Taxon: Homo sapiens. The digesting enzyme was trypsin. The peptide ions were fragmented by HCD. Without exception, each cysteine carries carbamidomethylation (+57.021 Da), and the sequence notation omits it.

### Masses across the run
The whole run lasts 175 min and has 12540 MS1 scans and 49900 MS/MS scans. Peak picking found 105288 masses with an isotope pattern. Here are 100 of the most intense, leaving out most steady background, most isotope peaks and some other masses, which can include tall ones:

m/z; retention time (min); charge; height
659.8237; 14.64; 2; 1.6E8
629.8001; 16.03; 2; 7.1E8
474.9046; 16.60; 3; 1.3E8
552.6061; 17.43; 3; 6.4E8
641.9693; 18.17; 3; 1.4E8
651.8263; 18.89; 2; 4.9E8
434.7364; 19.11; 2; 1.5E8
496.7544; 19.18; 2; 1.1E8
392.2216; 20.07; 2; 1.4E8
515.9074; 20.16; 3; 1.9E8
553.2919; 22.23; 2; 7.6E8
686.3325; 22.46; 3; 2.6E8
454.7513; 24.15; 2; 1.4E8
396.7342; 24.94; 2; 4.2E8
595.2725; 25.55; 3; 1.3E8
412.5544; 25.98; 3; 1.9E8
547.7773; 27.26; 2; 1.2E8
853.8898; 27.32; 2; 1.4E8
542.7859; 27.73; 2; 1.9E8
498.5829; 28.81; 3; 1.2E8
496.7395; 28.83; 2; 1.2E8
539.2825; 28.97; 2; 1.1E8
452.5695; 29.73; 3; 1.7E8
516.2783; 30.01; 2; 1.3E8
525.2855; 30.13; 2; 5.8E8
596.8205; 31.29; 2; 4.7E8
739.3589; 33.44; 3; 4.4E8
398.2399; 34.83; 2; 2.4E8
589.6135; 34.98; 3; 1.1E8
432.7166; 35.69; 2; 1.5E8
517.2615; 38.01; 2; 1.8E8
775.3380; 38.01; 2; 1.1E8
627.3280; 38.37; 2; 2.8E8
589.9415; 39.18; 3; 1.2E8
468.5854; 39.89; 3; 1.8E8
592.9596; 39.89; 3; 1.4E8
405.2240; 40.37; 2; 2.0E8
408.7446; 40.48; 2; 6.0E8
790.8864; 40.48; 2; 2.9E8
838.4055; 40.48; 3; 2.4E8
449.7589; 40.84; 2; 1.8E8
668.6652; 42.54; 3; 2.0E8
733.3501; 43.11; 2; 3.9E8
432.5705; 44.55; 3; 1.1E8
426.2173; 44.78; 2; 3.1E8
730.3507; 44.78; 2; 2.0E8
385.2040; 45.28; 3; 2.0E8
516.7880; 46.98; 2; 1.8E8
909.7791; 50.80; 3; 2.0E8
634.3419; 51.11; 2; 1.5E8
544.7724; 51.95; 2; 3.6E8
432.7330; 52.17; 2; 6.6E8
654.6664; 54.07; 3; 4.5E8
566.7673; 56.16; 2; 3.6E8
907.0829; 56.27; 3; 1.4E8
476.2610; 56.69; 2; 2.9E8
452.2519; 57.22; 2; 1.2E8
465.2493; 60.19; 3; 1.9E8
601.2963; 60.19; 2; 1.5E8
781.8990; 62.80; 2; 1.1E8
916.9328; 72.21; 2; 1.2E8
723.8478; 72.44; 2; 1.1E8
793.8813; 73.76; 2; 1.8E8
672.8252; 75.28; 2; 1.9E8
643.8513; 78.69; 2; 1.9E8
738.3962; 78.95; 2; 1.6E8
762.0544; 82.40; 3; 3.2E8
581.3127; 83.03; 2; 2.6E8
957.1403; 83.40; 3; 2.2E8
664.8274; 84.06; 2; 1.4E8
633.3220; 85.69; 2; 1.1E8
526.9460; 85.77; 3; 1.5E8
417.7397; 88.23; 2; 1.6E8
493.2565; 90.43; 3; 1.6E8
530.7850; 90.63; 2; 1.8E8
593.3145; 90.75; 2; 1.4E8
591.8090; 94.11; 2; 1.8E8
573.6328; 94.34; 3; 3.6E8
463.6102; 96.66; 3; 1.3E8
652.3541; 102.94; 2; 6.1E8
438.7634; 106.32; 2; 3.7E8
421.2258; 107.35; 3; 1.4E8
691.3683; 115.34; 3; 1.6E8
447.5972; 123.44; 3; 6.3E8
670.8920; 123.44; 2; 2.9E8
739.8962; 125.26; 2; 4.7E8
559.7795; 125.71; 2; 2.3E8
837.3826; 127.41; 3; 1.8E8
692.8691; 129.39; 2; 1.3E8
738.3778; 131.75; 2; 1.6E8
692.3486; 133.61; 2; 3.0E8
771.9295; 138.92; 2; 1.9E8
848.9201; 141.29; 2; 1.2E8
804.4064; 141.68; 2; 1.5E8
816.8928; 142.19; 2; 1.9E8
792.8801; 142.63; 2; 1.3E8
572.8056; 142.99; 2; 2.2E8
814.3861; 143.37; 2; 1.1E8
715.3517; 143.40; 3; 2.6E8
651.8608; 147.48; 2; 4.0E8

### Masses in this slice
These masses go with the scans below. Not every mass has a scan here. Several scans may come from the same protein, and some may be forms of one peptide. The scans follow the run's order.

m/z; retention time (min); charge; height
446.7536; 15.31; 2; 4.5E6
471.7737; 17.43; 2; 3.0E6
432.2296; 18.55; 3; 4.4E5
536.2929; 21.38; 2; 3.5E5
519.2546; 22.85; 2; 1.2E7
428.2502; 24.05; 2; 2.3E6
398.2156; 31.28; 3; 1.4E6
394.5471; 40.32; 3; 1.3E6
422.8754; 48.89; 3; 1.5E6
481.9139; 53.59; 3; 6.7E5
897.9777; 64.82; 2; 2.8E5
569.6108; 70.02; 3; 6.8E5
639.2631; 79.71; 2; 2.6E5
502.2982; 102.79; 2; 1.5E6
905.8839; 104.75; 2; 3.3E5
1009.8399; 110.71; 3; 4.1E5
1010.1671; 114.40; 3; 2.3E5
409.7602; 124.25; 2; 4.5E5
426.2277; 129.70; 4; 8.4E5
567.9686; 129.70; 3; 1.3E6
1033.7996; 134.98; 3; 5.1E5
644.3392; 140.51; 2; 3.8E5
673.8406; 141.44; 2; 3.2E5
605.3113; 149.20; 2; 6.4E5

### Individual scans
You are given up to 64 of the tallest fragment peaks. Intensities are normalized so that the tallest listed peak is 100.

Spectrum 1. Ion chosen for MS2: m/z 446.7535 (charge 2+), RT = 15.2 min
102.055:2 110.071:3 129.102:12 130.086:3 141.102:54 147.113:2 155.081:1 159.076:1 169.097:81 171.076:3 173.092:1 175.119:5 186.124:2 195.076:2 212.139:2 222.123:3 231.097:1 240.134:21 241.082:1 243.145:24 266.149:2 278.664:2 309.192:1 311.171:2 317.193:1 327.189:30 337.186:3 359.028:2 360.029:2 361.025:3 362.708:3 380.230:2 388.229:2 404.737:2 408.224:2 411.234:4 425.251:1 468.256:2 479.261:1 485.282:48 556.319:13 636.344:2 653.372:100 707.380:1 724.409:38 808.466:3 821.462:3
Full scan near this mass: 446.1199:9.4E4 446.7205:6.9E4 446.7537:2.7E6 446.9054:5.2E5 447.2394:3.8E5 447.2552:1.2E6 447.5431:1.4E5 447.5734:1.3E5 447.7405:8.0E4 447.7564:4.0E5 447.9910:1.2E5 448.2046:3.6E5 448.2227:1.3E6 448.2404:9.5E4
Peak annotations: {"a2": 141.102, "b2": 169.097, "y1": 175.119, "a3": 212.139, "b3-H2O": 222.123, "b3": 240.134, "y5++": 243.145, "internal PAP": 266.149, "y6++": 278.664, "a4": 309.192, "internal APAA": 311.171, "y3": 317.193, "y7++": 327.189, "b4": 337.186, "y8++": 362.708, "a5": 380.230, "y4": 388.229, "b5": 408.224, "y9++": 411.234, "y5-NH3": 468.256, "internal PAPAAA": 479.261, "y5": 485.282, "y6": 556.319, "y7-NH3": 636.344, "y7": 653.372, "y8-NH3": 707.380, "y8": 724.409, "y9": 821.462}
Call: APAPAPAAAR
P(correct): 0.99
Protein: Synapsin-2 (SYN2, Q92777)

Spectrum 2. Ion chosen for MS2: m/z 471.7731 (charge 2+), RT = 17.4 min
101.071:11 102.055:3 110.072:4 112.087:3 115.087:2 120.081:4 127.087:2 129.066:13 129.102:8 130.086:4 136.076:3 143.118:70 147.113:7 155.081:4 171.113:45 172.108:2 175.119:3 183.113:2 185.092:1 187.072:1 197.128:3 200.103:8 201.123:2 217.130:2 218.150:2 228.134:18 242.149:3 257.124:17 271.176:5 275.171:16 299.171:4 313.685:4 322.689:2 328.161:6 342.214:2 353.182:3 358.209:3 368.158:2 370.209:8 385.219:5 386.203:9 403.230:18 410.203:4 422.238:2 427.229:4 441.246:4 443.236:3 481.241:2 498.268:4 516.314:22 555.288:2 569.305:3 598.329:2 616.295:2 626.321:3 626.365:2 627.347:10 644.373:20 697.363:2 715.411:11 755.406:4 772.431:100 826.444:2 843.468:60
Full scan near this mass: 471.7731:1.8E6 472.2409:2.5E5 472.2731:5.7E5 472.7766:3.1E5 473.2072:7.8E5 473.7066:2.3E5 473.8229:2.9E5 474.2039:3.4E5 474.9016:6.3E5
Peak annotations: {"imm(Q)": 101.071, "internal AG": 129.066, "y1-H2O": 129.102, "y1-NH3": 130.086, "a2": 143.118, "y1": 147.113, "b2": 171.113, "internal AQ-CO": 172.108, "internal AQ": 200.103, "y2-NH3": 201.123, "y2": 218.150, "b3": 228.134, "internal QI": 242.149, "internal GAQ": 257.124, "a4": 271.176, "y3": 275.171, "b4": 299.171, "y6++": 322.689, "internal AGAQ": 328.161, "y7++": 358.209, "internal QIQ": 370.209, "y4-H2O": 385.219, "y4-NH3": 386.203, "y4": 403.230, "b5-NH3": 410.203, "y9++": 422.238, "b5": 427.229, "internal AQIQ": 441.246, "y5": 516.314, "y6-NH3": 627.347, "y6": 644.373, "y7": 715.411, "y8-NH3": 755.406, "y8": 772.431, "y9-NH3": 826.444, "y9": 843.468}
Call: VAGAQIQGAK
P(correct): 0.99
Protein: NAD(P) transhydrogenase, mitochondrial (NNT, Q13423)

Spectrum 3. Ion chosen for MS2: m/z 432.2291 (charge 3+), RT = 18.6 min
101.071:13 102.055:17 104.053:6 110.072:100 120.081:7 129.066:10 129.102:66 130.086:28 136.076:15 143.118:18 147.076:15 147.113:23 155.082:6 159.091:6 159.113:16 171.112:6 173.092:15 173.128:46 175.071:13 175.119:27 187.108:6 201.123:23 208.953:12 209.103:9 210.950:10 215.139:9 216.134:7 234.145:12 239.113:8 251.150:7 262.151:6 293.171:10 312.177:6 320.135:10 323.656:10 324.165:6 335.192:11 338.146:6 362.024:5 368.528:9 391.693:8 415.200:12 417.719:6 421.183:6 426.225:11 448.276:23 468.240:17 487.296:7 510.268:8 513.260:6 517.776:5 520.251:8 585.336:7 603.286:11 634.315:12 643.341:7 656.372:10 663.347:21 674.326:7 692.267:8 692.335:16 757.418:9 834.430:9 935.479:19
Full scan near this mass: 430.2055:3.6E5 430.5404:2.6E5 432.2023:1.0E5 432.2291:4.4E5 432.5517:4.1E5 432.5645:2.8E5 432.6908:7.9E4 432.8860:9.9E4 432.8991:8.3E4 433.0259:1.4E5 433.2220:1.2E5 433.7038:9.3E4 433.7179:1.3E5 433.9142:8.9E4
Peak annotations: {"a1": 102.055, "imm(H)": 110.072, "y1-H2O": 129.102, "y1-NH3": 130.086, "y1": 147.113, "a2": 173.092, "y2-H2O": 216.134, "y2": 234.145, "y5++": 293.171, "b3-H2O": 320.135, "y3": 335.192, "b3": 338.146, "b8-H2O++": 415.200, "b4-H2O": 421.183, "parent-H2O+++": 426.225, "y4": 448.276, "b5-H2O": 520.251, "y5": 585.336, "y6": 656.372, "b7-H2O": 692.335, "y7": 757.418}
Call: EAHTVTAHLTSK
P(correct): 0.99
Protein: BAI1-associated protein 3 (BAIAP3, O94812)

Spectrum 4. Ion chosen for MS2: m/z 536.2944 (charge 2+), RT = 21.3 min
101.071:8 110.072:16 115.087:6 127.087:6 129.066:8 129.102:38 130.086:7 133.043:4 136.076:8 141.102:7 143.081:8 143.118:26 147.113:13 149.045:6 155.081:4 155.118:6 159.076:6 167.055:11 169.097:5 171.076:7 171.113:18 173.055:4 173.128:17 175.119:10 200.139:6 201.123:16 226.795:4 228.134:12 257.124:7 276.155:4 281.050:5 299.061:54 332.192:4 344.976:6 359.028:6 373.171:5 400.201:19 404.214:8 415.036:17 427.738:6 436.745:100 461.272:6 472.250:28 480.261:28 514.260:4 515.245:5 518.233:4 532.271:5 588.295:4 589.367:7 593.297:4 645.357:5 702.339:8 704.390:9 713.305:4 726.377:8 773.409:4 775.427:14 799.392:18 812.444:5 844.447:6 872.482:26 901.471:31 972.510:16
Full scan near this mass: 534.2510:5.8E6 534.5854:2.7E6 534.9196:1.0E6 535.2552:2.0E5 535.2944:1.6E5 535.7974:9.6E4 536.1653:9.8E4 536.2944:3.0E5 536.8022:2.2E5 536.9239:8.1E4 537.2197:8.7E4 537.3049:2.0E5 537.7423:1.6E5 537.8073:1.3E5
Relative to scan 2, this peptide measures about 129.04 Da heavier. Shared peaks include scan 2's b2 and b3. Shifted by that mass: scan 2's y1 to 276.155 (y2 here), y3 to 404.214 (y4 here), y4 to 532.271 (y5 here), y5 to 645.357 (y6 here), y6 to 773.409 (y7 here).
Peak annotations: {"imm(Q)": 101.071, "a2": 143.118, "b2": 171.113, "a3": 200.139, "b3": 228.134, "y2": 276.155, "y4": 404.214, "y5-H2O": 514.260, "y5-NH3": 515.245, "y5": 532.271, "y6": 645.357, "y7": 773.409, "y8": 844.447, "y9": 901.471, "y10": 972.510}
Call: VAGAQIQGAKE
P(correct): 0.99
Protein: NAD(P) transhydrogenase, mitochondrial (NNT, Q13423)

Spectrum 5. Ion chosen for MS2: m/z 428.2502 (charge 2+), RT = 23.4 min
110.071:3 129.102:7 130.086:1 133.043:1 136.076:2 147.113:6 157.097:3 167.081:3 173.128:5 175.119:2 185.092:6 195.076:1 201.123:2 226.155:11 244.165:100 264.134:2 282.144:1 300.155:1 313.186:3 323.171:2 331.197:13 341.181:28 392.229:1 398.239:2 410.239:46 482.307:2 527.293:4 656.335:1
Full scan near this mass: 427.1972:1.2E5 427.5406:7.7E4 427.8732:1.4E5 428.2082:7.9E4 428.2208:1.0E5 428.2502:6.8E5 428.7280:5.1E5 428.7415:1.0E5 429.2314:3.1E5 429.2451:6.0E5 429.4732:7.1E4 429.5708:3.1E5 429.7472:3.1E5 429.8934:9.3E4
Peak annotations: none
Call: not identified

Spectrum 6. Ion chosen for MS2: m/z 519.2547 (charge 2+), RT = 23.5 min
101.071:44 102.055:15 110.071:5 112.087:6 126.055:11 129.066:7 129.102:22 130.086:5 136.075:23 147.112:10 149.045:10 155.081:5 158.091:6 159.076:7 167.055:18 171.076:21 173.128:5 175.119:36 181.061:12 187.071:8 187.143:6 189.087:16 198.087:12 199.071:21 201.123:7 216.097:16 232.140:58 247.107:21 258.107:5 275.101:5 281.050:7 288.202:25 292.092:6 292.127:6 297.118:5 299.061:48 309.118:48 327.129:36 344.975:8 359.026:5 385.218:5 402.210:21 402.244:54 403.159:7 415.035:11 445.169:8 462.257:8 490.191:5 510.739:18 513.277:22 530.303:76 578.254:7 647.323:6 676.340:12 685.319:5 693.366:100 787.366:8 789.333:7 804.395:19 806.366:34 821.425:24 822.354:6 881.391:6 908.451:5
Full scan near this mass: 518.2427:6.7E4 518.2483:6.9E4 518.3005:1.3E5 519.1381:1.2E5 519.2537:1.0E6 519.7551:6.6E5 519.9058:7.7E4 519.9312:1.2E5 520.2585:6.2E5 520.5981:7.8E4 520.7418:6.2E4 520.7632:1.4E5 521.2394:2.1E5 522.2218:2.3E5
Peak annotations: {"imm(Q)": 101.071, "a1": 102.055, "imm(R-NH3)": 112.087, "imm(Y)": 136.075, "y1-NH3": 158.091, "y1": 175.119, "a2": 189.087, "internal SQ-H2O": 198.087, "b2-H2O": 199.071, "internal SQ": 216.097, "y2": 288.202, "internal QY": 292.127, "b3-H2O": 327.129, "y3-NH3": 385.218, "y3": 402.244, "b4-H2O": 490.191, "parent-NH3++": 510.739, "y4-NH3": 513.277, "y4": 530.303, "y5-NH3": 676.340, "y5": 693.366, "y6-NH3": 804.395, "y6": 821.425, "y7": 908.451}
Call: ESQYQNLR
P(correct): 0.99
Protein: IQ motif and SEC7 domain-containing protein 2 (IQSEC2, Q5JU85)

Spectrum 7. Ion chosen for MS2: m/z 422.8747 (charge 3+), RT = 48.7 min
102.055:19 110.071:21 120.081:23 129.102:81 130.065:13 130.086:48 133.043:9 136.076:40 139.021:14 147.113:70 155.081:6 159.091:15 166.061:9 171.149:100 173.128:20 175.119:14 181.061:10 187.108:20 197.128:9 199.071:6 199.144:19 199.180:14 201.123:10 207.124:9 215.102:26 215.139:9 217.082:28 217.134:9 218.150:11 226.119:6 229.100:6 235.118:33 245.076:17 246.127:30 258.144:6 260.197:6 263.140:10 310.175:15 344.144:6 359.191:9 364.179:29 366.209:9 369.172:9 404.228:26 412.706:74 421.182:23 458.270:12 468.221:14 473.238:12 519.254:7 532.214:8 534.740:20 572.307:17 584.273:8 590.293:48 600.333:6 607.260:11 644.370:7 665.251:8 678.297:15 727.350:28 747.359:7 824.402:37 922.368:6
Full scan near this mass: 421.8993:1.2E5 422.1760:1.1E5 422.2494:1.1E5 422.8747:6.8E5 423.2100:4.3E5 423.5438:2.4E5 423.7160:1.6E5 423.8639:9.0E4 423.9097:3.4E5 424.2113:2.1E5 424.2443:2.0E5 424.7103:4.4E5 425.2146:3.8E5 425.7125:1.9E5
Peak annotations: {"imm(E)": 102.055, "imm(H)": 110.071, "y1-H2O": 129.102, "y1-NH3": 130.086, "y1": 147.113, "imm(W)": 159.091, "a2": 171.149, "internal VD-CO": 187.108, "b2": 199.144, "y2-NH3": 201.123, "internal PH-CO": 207.124, "internal VD": 215.102, "internal DE-CO": 217.082, "y2": 218.150, "internal PH": 235.118, "internal DE": 245.076, "internal VDE": 344.144, "y6++": 364.179, "y3": 404.228, "y7++": 412.706, "internal PHAD": 421.182, "y8-H2O++": 468.221, "y4": 519.254, "y9++": 534.740, "y10++": 584.273, "y5": 590.293, "internal PHADW": 607.260, "internal PHADWA": 678.297, "y6": 727.350, "y7": 824.402}
Call: VVDEPHADWAK
P(correct): 0.99
Protein: Synapsin-2 (SYN2, Q92777)

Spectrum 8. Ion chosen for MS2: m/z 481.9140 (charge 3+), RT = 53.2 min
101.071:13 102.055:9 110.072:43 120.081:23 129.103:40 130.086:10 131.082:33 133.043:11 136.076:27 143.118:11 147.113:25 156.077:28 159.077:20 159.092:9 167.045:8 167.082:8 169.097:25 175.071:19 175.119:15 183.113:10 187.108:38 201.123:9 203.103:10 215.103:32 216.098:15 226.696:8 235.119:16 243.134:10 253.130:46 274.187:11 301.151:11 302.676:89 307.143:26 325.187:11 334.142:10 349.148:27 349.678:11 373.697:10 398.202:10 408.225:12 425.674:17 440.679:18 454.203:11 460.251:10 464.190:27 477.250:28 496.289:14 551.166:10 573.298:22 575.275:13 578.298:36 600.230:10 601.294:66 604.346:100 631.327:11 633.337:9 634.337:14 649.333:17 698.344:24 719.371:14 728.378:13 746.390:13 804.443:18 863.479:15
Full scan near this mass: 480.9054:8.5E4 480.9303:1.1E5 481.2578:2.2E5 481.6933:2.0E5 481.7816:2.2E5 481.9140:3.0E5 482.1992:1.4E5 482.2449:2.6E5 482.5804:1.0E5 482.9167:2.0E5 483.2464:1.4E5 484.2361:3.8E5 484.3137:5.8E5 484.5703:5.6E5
Peak annotations: {"imm(E)": 102.055, "y1-H2O": 129.103, "y1-NH3": 130.086, "imm(C(cam))": 133.043, "y1": 147.113, "a2": 175.071, "b5++": 301.151, "y2": 307.143, "b6++": 349.678, "y7++": 373.697, "b7++": 398.202, "y4": 477.250, "internal LREP": 496.289, "a5": 573.298, "y5": 578.298, "b5": 601.294, "y6-H2O": 631.327, "y6": 649.333, "b6": 698.344, "y7-H2O": 728.378, "y7": 746.390}
Call: DSLREPPATGLCK
P(correct): 0.99
Protein: IQ motif and SEC7 domain-containing protein 2 (IQSEC2, Q5JU85)

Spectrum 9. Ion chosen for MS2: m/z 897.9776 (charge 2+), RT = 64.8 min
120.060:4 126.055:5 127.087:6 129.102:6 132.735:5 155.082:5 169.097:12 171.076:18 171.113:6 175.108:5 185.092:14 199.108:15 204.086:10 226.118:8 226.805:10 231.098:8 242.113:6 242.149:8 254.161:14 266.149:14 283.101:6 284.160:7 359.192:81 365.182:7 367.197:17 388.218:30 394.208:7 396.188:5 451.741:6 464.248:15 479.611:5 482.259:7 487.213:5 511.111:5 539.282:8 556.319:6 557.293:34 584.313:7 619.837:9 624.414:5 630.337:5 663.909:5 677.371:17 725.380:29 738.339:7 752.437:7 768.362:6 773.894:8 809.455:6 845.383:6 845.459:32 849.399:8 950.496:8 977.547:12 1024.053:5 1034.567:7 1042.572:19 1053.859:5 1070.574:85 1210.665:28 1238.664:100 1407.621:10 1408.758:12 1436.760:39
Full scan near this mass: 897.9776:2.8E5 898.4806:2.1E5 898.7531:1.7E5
Peak annotations: {"internal PA": 169.097, "internal PT-CO": 171.113, "y2": 175.108, "internal PS": 185.092, "internal PT": 199.108, "internal PQ": 226.118, "b2": 254.161, "internal PPA": 266.149, "internal PSV": 284.160, "y4": 359.192, "internal PAPT": 367.197, "internal PAPQ": 394.208, "internal PAPTP": 464.248, "internal PTPSV": 482.259, "y6-H2O": 539.282, "y6": 557.293, "b12++": 584.313, "b13++": 619.837, "b7": 677.371, "y8": 725.380, "b9": 845.459, "y10": 950.496, "a11": 1042.572, "b11": 1070.574, "a13": 1210.665, "b13": 1238.664, "b15": 1436.760}
Call: RPPPASAPAPQPAPTPSVG
P(correct): 0.90
Protein: Synapsin-2 (SYN2, Q92777)

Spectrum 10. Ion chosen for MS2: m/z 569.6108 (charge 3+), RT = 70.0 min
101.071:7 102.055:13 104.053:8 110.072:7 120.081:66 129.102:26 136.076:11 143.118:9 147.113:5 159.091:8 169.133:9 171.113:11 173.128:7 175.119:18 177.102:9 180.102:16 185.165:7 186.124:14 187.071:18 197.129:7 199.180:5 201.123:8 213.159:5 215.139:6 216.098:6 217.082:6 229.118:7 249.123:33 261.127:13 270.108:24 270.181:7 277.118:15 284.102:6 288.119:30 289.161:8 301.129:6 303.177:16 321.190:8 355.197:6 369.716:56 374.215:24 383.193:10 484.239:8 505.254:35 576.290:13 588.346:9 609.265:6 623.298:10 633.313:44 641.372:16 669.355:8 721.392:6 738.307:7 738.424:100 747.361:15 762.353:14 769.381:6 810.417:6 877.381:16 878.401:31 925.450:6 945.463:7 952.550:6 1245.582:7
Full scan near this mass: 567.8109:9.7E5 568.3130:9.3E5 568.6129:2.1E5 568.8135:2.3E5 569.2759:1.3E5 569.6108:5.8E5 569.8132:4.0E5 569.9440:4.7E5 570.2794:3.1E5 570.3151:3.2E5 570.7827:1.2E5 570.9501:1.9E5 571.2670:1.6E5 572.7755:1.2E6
Peak annotations: {"imm(E)": 102.055, "imm(M)": 104.053, "imm(F)": 120.081, "y1": 175.119, "a2": 249.123, "b2": 277.118, "y3": 303.177, "y4": 374.215, "internal PASLD": 484.239, "y5": 505.254, "y6": 576.290, "y13++": 623.298, "y7": 633.313, "y8": 762.353, "y9": 877.381, "b9": 945.463, "y13": 1245.582}
Call: FEGKPASLDEGAMAGAR
P(correct): 0.99
Protein: IQ motif and SEC7 domain-containing protein 2 (IQSEC2, Q5JU85)

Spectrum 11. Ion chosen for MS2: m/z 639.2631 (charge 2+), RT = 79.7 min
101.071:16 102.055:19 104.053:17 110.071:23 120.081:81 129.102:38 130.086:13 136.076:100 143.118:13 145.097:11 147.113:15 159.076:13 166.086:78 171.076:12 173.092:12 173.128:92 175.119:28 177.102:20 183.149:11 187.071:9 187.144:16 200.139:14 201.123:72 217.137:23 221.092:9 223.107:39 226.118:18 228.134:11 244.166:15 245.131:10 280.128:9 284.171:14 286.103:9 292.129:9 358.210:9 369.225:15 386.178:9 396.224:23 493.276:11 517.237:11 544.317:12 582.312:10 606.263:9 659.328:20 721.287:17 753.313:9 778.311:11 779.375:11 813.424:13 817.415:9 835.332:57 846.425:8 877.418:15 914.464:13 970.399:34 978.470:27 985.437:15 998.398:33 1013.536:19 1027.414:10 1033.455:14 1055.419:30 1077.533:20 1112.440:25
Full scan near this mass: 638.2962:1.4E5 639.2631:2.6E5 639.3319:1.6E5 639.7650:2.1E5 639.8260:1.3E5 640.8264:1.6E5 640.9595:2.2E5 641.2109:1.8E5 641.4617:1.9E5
Peak annotations: {"imm(F)": 120.081, "imm(Y)": 136.076, "y1": 166.086, "y2": 223.107, "y3": 280.128, "b4": 386.178, "b6": 606.263, "b7": 721.287, "b8": 778.311, "b9": 835.332, "a10": 970.399, "b10": 998.398, "b11": 1055.419, "b12": 1112.440}
Call: RGGDGYDGGYGGF
P(correct): 0.95
Protein: Heterogeneous nuclear ribonucleoprotein H3 (HNRNPH3, P31942)

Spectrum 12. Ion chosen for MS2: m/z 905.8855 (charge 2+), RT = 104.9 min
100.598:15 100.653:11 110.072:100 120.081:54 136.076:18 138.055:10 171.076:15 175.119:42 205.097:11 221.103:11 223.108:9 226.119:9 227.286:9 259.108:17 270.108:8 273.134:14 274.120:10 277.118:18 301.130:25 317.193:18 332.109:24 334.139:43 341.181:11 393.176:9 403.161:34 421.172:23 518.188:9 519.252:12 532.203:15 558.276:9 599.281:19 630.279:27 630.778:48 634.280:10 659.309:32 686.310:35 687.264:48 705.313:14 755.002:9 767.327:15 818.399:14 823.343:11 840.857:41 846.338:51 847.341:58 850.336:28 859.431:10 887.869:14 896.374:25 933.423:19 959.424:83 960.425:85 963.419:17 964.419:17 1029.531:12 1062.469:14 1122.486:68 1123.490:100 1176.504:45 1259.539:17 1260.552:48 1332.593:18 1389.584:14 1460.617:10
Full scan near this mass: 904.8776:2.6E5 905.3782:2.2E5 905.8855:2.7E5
Peak annotations: {"imm(F)": 120.081, "y3": 317.193, "b3": 332.109, "b5-H2O": 518.188, "y5": 519.252, "y6": 634.280, "y7": 705.313, "y8": 818.399, "y9": 933.423, "y10": 1062.469, "y11": 1176.504, "y13": 1332.593}
Call: SEDFGVNEDLADSDARA
P(correct): 0.90
Protein: Annexin A1 (ANXA1, P04083)

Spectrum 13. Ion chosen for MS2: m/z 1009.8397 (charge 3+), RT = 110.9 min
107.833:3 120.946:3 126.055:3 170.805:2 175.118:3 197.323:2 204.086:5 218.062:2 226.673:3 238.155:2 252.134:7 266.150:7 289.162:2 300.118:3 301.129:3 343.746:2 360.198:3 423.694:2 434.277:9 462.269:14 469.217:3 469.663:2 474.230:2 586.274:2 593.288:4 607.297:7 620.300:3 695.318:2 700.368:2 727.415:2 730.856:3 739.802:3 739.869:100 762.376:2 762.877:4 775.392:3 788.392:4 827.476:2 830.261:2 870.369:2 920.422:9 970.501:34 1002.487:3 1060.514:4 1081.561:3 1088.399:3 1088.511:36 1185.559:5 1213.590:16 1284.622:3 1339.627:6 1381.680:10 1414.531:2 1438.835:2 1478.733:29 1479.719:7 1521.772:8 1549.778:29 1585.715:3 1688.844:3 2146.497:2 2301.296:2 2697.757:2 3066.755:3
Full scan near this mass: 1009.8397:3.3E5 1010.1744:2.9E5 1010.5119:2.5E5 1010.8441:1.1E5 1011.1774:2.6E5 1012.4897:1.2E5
Peak annotations: {"y1": 175.118, "internal PPG": 252.134, "internal PAP": 266.150, "y3": 289.162, "b2": 301.129, "y4": 360.198, "internal PPGPL": 462.269, "b4": 469.217, "b12++": 593.288, "y14++": 607.297, "b6": 695.318, "y8": 700.368, "y17-H2O++": 730.856, "y17++": 739.869, "b16++": 775.392, "b9": 920.422, "y22++": 970.501, "y12": 1002.487, "a11": 1060.514, "y25-NH3++": 1081.561, "b11": 1088.511, "b12": 1185.559, "y14": 1213.590, "y15": 1284.622, "b14": 1339.627, "y16": 1381.680, "y17": 1478.733, "a16": 1521.772, "b16": 1549.778}
Call: HYPAPEGPAPAPPGPLPPAPNSGTGPSGVAGGR
P(correct): 0.99
Protein: IQ motif and SEC7 domain-containing protein 2 (IQSEC2, Q5JU85)

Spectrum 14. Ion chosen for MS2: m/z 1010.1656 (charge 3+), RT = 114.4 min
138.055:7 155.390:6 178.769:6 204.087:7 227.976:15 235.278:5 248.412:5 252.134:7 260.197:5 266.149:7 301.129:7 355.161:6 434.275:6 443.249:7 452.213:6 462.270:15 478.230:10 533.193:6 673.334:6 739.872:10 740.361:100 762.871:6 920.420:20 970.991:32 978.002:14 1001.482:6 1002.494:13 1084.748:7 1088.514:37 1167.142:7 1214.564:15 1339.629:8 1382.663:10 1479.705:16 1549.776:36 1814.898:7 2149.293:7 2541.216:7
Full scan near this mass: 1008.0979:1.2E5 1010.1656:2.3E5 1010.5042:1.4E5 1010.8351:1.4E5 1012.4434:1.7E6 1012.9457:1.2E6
Relative to scan 13, the neutral mass is about 0.98 Da heavier. Recurring here: scan 13's b2, b9, b11, b14, b16 and y12. Moved by the same mass, divided by the ion's charge: that scan's y14 to 1214.564, y16 to 1382.663, y17 to 1479.705, y17++ to 740.361, y22++ to 970.991.
Peak annotations: {"internal PPG": 252.134, "internal PAP": 266.149, "b2": 301.129, "internal APEG": 355.161, "internal PAPEG": 452.213, "internal PPGPL": 462.270, "internal PPAPN(deam)": 478.230, "y17++": 740.361, "b9": 920.420, "y22++": 970.991, "y12": 1002.494, "b11": 1088.514, "y14": 1214.564, "b14": 1339.629, "y16": 1382.663, "y17": 1479.705, "b16": 1549.776, "b19": 1814.898}
Call: HYPAPEGPAPAPPGPLPPAPN(deam)SGTGPSGVAGGR
P(correct): 0.90
Protein: IQ motif and SEC7 domain-containing protein 2 (IQSEC2, Q5JU85)

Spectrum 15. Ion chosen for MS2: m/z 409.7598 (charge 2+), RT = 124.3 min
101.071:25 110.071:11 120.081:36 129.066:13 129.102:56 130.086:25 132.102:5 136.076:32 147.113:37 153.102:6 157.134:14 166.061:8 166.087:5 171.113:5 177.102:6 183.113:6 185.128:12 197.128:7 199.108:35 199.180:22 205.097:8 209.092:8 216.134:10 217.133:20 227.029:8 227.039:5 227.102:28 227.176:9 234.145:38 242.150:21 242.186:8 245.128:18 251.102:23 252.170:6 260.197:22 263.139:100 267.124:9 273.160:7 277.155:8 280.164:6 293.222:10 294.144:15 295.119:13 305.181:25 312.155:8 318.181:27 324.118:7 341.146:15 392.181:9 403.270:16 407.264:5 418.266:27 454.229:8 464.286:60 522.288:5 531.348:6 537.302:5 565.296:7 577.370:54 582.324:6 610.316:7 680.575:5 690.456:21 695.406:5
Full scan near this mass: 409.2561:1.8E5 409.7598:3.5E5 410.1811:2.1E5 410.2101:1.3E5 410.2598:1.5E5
Peak annotations: {"a2": 101.071, "imm(F)": 120.081, "b2": 129.066, "y1-H2O": 129.102, "y1-NH3": 130.086, "y1": 147.113, "b3": 242.150, "y2-H2O": 242.186, "y2": 260.197, "internal IGF": 318.181, "y3": 407.264, "y4": 464.286, "y5": 577.370, "y6": 690.456}
Call: GAIIGFIK
P(correct): 0.99
Protein: Alpha-tubulin N-acetyltransferase 1 (ATAT1, Q5SQI0)

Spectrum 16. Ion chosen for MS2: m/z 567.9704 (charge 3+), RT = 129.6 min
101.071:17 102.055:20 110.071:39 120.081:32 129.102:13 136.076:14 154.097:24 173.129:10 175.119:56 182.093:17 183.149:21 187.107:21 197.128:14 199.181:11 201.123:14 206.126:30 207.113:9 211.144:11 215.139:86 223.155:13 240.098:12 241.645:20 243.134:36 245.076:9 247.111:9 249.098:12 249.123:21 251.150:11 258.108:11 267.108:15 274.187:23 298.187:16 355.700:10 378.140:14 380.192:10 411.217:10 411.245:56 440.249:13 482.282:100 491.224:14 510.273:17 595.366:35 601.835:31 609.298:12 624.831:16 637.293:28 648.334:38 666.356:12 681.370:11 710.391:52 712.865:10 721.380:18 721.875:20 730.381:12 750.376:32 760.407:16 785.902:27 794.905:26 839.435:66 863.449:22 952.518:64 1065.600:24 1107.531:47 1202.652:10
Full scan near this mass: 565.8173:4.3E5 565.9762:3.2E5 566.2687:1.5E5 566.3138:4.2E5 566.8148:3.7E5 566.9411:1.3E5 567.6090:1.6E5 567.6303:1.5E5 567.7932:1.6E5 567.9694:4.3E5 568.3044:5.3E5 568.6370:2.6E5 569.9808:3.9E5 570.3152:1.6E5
Peak annotations: {"imm(Q)": 101.071, "imm(E)": 102.055, "imm(H)": 110.071, "y1": 175.119, "y3++": 206.126, "a2": 215.139, "internal HL-CO": 223.155, "internal EQ-H2O": 240.098, "y4++": 241.645, "b2": 243.134, "internal ED": 245.076, "internal EH-H2O": 249.098, "internal HL": 251.150, "internal EQ": 258.108, "internal EH": 267.108, "y2": 274.187, "y5++": 298.187, "y6++": 355.700, "internal EHL": 380.192, "y7-H2O++": 411.217, "y3": 411.245, "y4": 482.282, "y5": 595.366, "y10++": 601.835, "a5": 609.298, "b5": 637.293, "y11++": 666.356, "y6": 710.391, "y12-H2O++": 721.380, "y12-NH3++": 721.875, "y12++": 730.381, "b6": 750.376, "y13-H2O++": 785.902, "y13++": 794.905, "y7": 839.435, "y8": 952.518, "y9": 1065.600, "b9": 1107.531, "y10": 1202.652}
Call: LEQEHLLEDIAHVR
P(correct): 0.99
Protein: Neurofilament heavy polypeptide (NEFH, P12036)

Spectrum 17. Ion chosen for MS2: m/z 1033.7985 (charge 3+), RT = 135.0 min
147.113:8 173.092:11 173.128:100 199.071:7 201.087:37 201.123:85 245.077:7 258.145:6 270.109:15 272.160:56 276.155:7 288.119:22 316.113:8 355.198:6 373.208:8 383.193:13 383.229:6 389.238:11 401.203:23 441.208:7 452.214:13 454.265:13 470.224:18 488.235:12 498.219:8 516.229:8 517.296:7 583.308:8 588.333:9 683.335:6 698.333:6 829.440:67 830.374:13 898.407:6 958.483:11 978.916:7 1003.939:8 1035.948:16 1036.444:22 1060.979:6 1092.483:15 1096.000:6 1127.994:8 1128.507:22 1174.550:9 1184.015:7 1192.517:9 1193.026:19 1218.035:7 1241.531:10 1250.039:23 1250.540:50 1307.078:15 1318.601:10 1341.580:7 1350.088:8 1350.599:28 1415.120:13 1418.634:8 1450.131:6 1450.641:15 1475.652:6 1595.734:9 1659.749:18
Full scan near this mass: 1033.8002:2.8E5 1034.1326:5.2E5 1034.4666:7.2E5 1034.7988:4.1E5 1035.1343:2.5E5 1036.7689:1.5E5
Peak annotations: {"y1": 147.113, "internal AE-CO": 173.092, "a2": 173.128, "internal AE": 201.087, "b2": 201.123, "internal DE": 245.077, "y2-H2O": 258.145, "internal AES-H2O": 270.109, "b3": 272.160, "y2": 276.155, "internal AES": 288.119, "internal DEA": 316.113, "a4": 373.208, "b4-H2O": 383.193, "y3": 389.238, "b4": 401.203, "internal PGSAQ": 441.208, "b5-H2O": 470.224, "b5": 488.235, "y4": 517.296, "b6-H2O": 583.308, "y5": 588.333, "b7-H2O": 698.333, "y8": 829.440, "y16++": 830.374, "b9-H2O": 898.407, "y9": 958.483, "y18++": 978.916, "y19-CH4SO++": 1003.939, "y19++": 1035.948, "y19++ 13C": 1036.444, "y20++": 1092.483, "y21-CH4SO++": 1096.000, "y21++": 1127.994, "y11": 1174.550, "y22-NH3++": 1184.015, "y22++": 1192.517, "y22++ 13C": 1193.026, "y23-CH4SO++": 1218.035, "y23-NH3++": 1241.531, "y23++": 1250.039, "y23++ 13C": 1250.540, "y25-NH3++": 1341.580, "y25++": 1350.088, "y13": 1418.634, "y27++": 1450.131, "y27++ 13C": 1450.641, "y14": 1475.652, "y16": 1659.749}
Call: SLAESIDEALNCHPSGPM(ox)SEEPGSAQLEK
P(correct): 0.99
Protein: IQ motif and SEC7 domain-containing protein 2 (IQSEC2, Q5JU85)

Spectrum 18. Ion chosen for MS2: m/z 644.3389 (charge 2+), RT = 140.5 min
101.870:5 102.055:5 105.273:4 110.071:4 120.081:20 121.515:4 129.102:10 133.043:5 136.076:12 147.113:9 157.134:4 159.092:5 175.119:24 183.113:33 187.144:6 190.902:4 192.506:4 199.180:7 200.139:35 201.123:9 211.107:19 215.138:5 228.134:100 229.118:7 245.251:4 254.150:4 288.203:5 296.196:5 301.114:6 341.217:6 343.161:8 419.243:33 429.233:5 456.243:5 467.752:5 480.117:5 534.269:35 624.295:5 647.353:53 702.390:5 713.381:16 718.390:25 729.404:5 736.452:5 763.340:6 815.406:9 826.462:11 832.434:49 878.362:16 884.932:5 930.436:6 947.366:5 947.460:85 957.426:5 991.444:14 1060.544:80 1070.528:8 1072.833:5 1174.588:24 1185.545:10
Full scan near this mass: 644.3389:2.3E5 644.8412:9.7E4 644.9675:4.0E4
Peak annotations: {"y1": 175.119, "a2": 200.139, "internal LD-CO": 201.123, "b2-NH3": 211.107, "b2": 228.134, "internal LD": 229.118, "y2": 288.203, "internal DNA": 301.114, "b3": 341.217, "internal NLD": 343.161, "y3": 419.243, "b4": 456.243, "y4": 534.269, "b6-NH3": 624.295, "y5": 647.353, "y6": 718.390, "y7-NH3": 815.406, "y7": 832.434, "y8-NH3": 930.436, "y8": 947.460, "y9": 1060.544, "y10": 1174.588}
Call: INLDNAIDMIR
P(correct): 0.99
Protein: NAD(P) transhydrogenase, mitochondrial (NNT, Q13423)

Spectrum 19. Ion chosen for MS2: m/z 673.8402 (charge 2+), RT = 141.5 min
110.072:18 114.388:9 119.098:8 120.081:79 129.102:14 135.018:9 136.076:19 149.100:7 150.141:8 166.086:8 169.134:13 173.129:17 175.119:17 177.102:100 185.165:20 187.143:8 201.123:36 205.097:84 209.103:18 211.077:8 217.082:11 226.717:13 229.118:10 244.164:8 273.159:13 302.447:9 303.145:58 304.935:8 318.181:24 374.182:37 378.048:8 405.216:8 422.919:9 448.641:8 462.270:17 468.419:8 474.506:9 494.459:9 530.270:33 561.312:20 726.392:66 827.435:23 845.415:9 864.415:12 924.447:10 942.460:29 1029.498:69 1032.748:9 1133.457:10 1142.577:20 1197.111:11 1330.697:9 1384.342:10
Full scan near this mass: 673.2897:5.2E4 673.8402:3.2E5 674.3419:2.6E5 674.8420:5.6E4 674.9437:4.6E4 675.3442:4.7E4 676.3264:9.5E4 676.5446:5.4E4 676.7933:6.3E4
Peak annotations: {"imm(H)": 110.072, "imm(F)": 120.081, "y1": 166.086, "internal LS-CO": 173.129, "a2": 177.102, "internal LS": 201.123, "b2": 205.097, "internal AH": 209.103, "internal DT": 217.082, "y2": 303.145, "b3": 318.181, "y3": 374.182, "b4": 405.216, "y5": 530.270, "internal PVGVAH": 561.312, "y7": 726.392, "y8": 827.435, "y9-H2O": 924.447, "y9": 942.460, "y10": 1029.498, "y11": 1142.577}
Call: GFLSDTPVGVAHF
P(correct): 0.99
Protein: IQ motif and SEC7 domain-containing protein 2 (IQSEC2, Q5JU85)

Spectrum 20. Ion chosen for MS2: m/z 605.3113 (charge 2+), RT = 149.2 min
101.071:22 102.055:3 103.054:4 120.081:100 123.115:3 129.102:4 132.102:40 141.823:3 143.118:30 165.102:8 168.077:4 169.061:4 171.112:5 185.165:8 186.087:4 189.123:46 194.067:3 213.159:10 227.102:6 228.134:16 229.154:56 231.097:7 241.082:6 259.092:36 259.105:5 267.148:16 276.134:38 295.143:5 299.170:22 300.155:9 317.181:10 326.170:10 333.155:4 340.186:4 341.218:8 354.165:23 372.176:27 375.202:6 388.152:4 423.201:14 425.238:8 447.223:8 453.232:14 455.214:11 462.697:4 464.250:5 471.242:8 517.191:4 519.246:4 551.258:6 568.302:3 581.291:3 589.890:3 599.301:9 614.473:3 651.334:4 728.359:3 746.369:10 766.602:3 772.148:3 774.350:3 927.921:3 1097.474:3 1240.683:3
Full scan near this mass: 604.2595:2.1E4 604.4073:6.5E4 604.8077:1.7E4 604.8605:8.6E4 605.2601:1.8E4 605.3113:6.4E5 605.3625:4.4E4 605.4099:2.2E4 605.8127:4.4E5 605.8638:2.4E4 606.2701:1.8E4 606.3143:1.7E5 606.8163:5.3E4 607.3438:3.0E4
Peak annotations: {"imm(Q)": 101.071, "a1": 102.055, "imm(F)": 120.081, "y1": 132.102, "y2-H2O": 171.112, "internal IV-CO": 185.165, "internal QG": 186.087, "y2": 189.123, "internal IV": 213.159, "internal VQ": 228.134, "a2": 231.097, "b2-H2O": 241.082, "b2": 259.092, "internal FF-CO": 267.148, "internal QF": 276.134, "internal FF": 295.143, "y3-H2O": 299.170, "y3-NH3": 300.155, "y3": 317.181, "internal FQG": 333.155, "internal IVQ": 341.218, "b3-H2O": 354.165, "b3": 372.176, "internal VQF": 375.202, "internal QFF": 423.201, "y4-NH3": 447.223, "b4-H2O": 453.232, "y4": 464.250, "b4": 471.242, "internal QFFQ": 551.258, "b5-H2O": 581.291, "b5": 599.301, "b6-H2O": 728.359, "b6": 746.369}
Call: EEIVQFFQGL
P(correct): 0.99
Protein: Heterogeneous nuclear ribonucleoprotein H3 (HNRNPH3, P31942)

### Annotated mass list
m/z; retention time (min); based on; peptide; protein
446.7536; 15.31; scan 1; APAPAPAAAR; SYN2
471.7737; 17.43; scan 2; VAGAQIQGAK; NNT
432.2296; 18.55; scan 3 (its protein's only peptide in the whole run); EAHTVTAHLTSK; BAIAP3 (rests on one peptide)
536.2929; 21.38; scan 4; VAGAQIQGAKE; NNT
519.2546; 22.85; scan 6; ESQYQNLR; IQSEC2
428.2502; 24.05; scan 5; unknown; -
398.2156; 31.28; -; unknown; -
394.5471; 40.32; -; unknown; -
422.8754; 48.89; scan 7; VVDEPHADWAK; SYN2
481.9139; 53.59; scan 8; DSLREPPATGLCK; IQSEC2
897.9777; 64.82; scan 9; RPPPASAPAPQPAPTPSVG; SYN2
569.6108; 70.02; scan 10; FEGKPASLDEGAMAGAR; IQSEC2
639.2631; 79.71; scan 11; RGGDGYDGGYGGF; HNRNPH3
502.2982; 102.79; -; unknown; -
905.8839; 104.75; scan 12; SEDFGVNEDLADSDARA; ANXA1
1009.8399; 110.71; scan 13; HYPAPEGPAPAPPGPLPPAPNSGTGPSGVAGGR; IQSEC2
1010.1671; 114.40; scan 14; HYPAPEGPAPAPPGPLPPAPN(deam)SGTGPSGVAGGR; IQSEC2
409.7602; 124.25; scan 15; GAIIGFIK; ATAT1
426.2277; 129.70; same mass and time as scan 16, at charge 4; LEQEHLLEDIAHVR; NEFH
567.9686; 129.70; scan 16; LEQEHLLEDIAHVR; NEFH
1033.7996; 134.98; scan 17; SLAESIDEALNCHPSGPM(ox)SEEPGSAQLEK; IQSEC2
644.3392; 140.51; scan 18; INLDNAIDMIR; NNT
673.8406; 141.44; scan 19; GFLSDTPVGVAHF; IQSEC2
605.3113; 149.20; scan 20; EEIVQFFQGL; HNRNPH3

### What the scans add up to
- Scans 1, 7 and 9: 3 peptides of Synapsin-2 (SYN2, Q92777). These scans cover residues 61-79, 102-111 and 118-128 of its 582 residues.
- Scans 2, 4 and 18: 3 peptides of NAD(P) transhydrogenase, mitochondrial (NNT, Q13423). These scans cover residues 108-118 and 912-922 of its 1086 residues.
- Scans 6, 8, 10, 13, 14, 17 and 19: 6 peptides of IQ motif and SEC7 domain-containing protein 2 (IQSEC2, Q5JU85). These scans cover residues 86-93, 406-422, 470-498, 647-679, 719-731 and 779-791 of its 1488 residues.
- Scans 11 and 20: 2 peptides of Heterogeneous nuclear ribonucleoprotein H3 (HNRNPH3, P31942). These scans cover residues 30-39 and 138-150 of its 346 residues.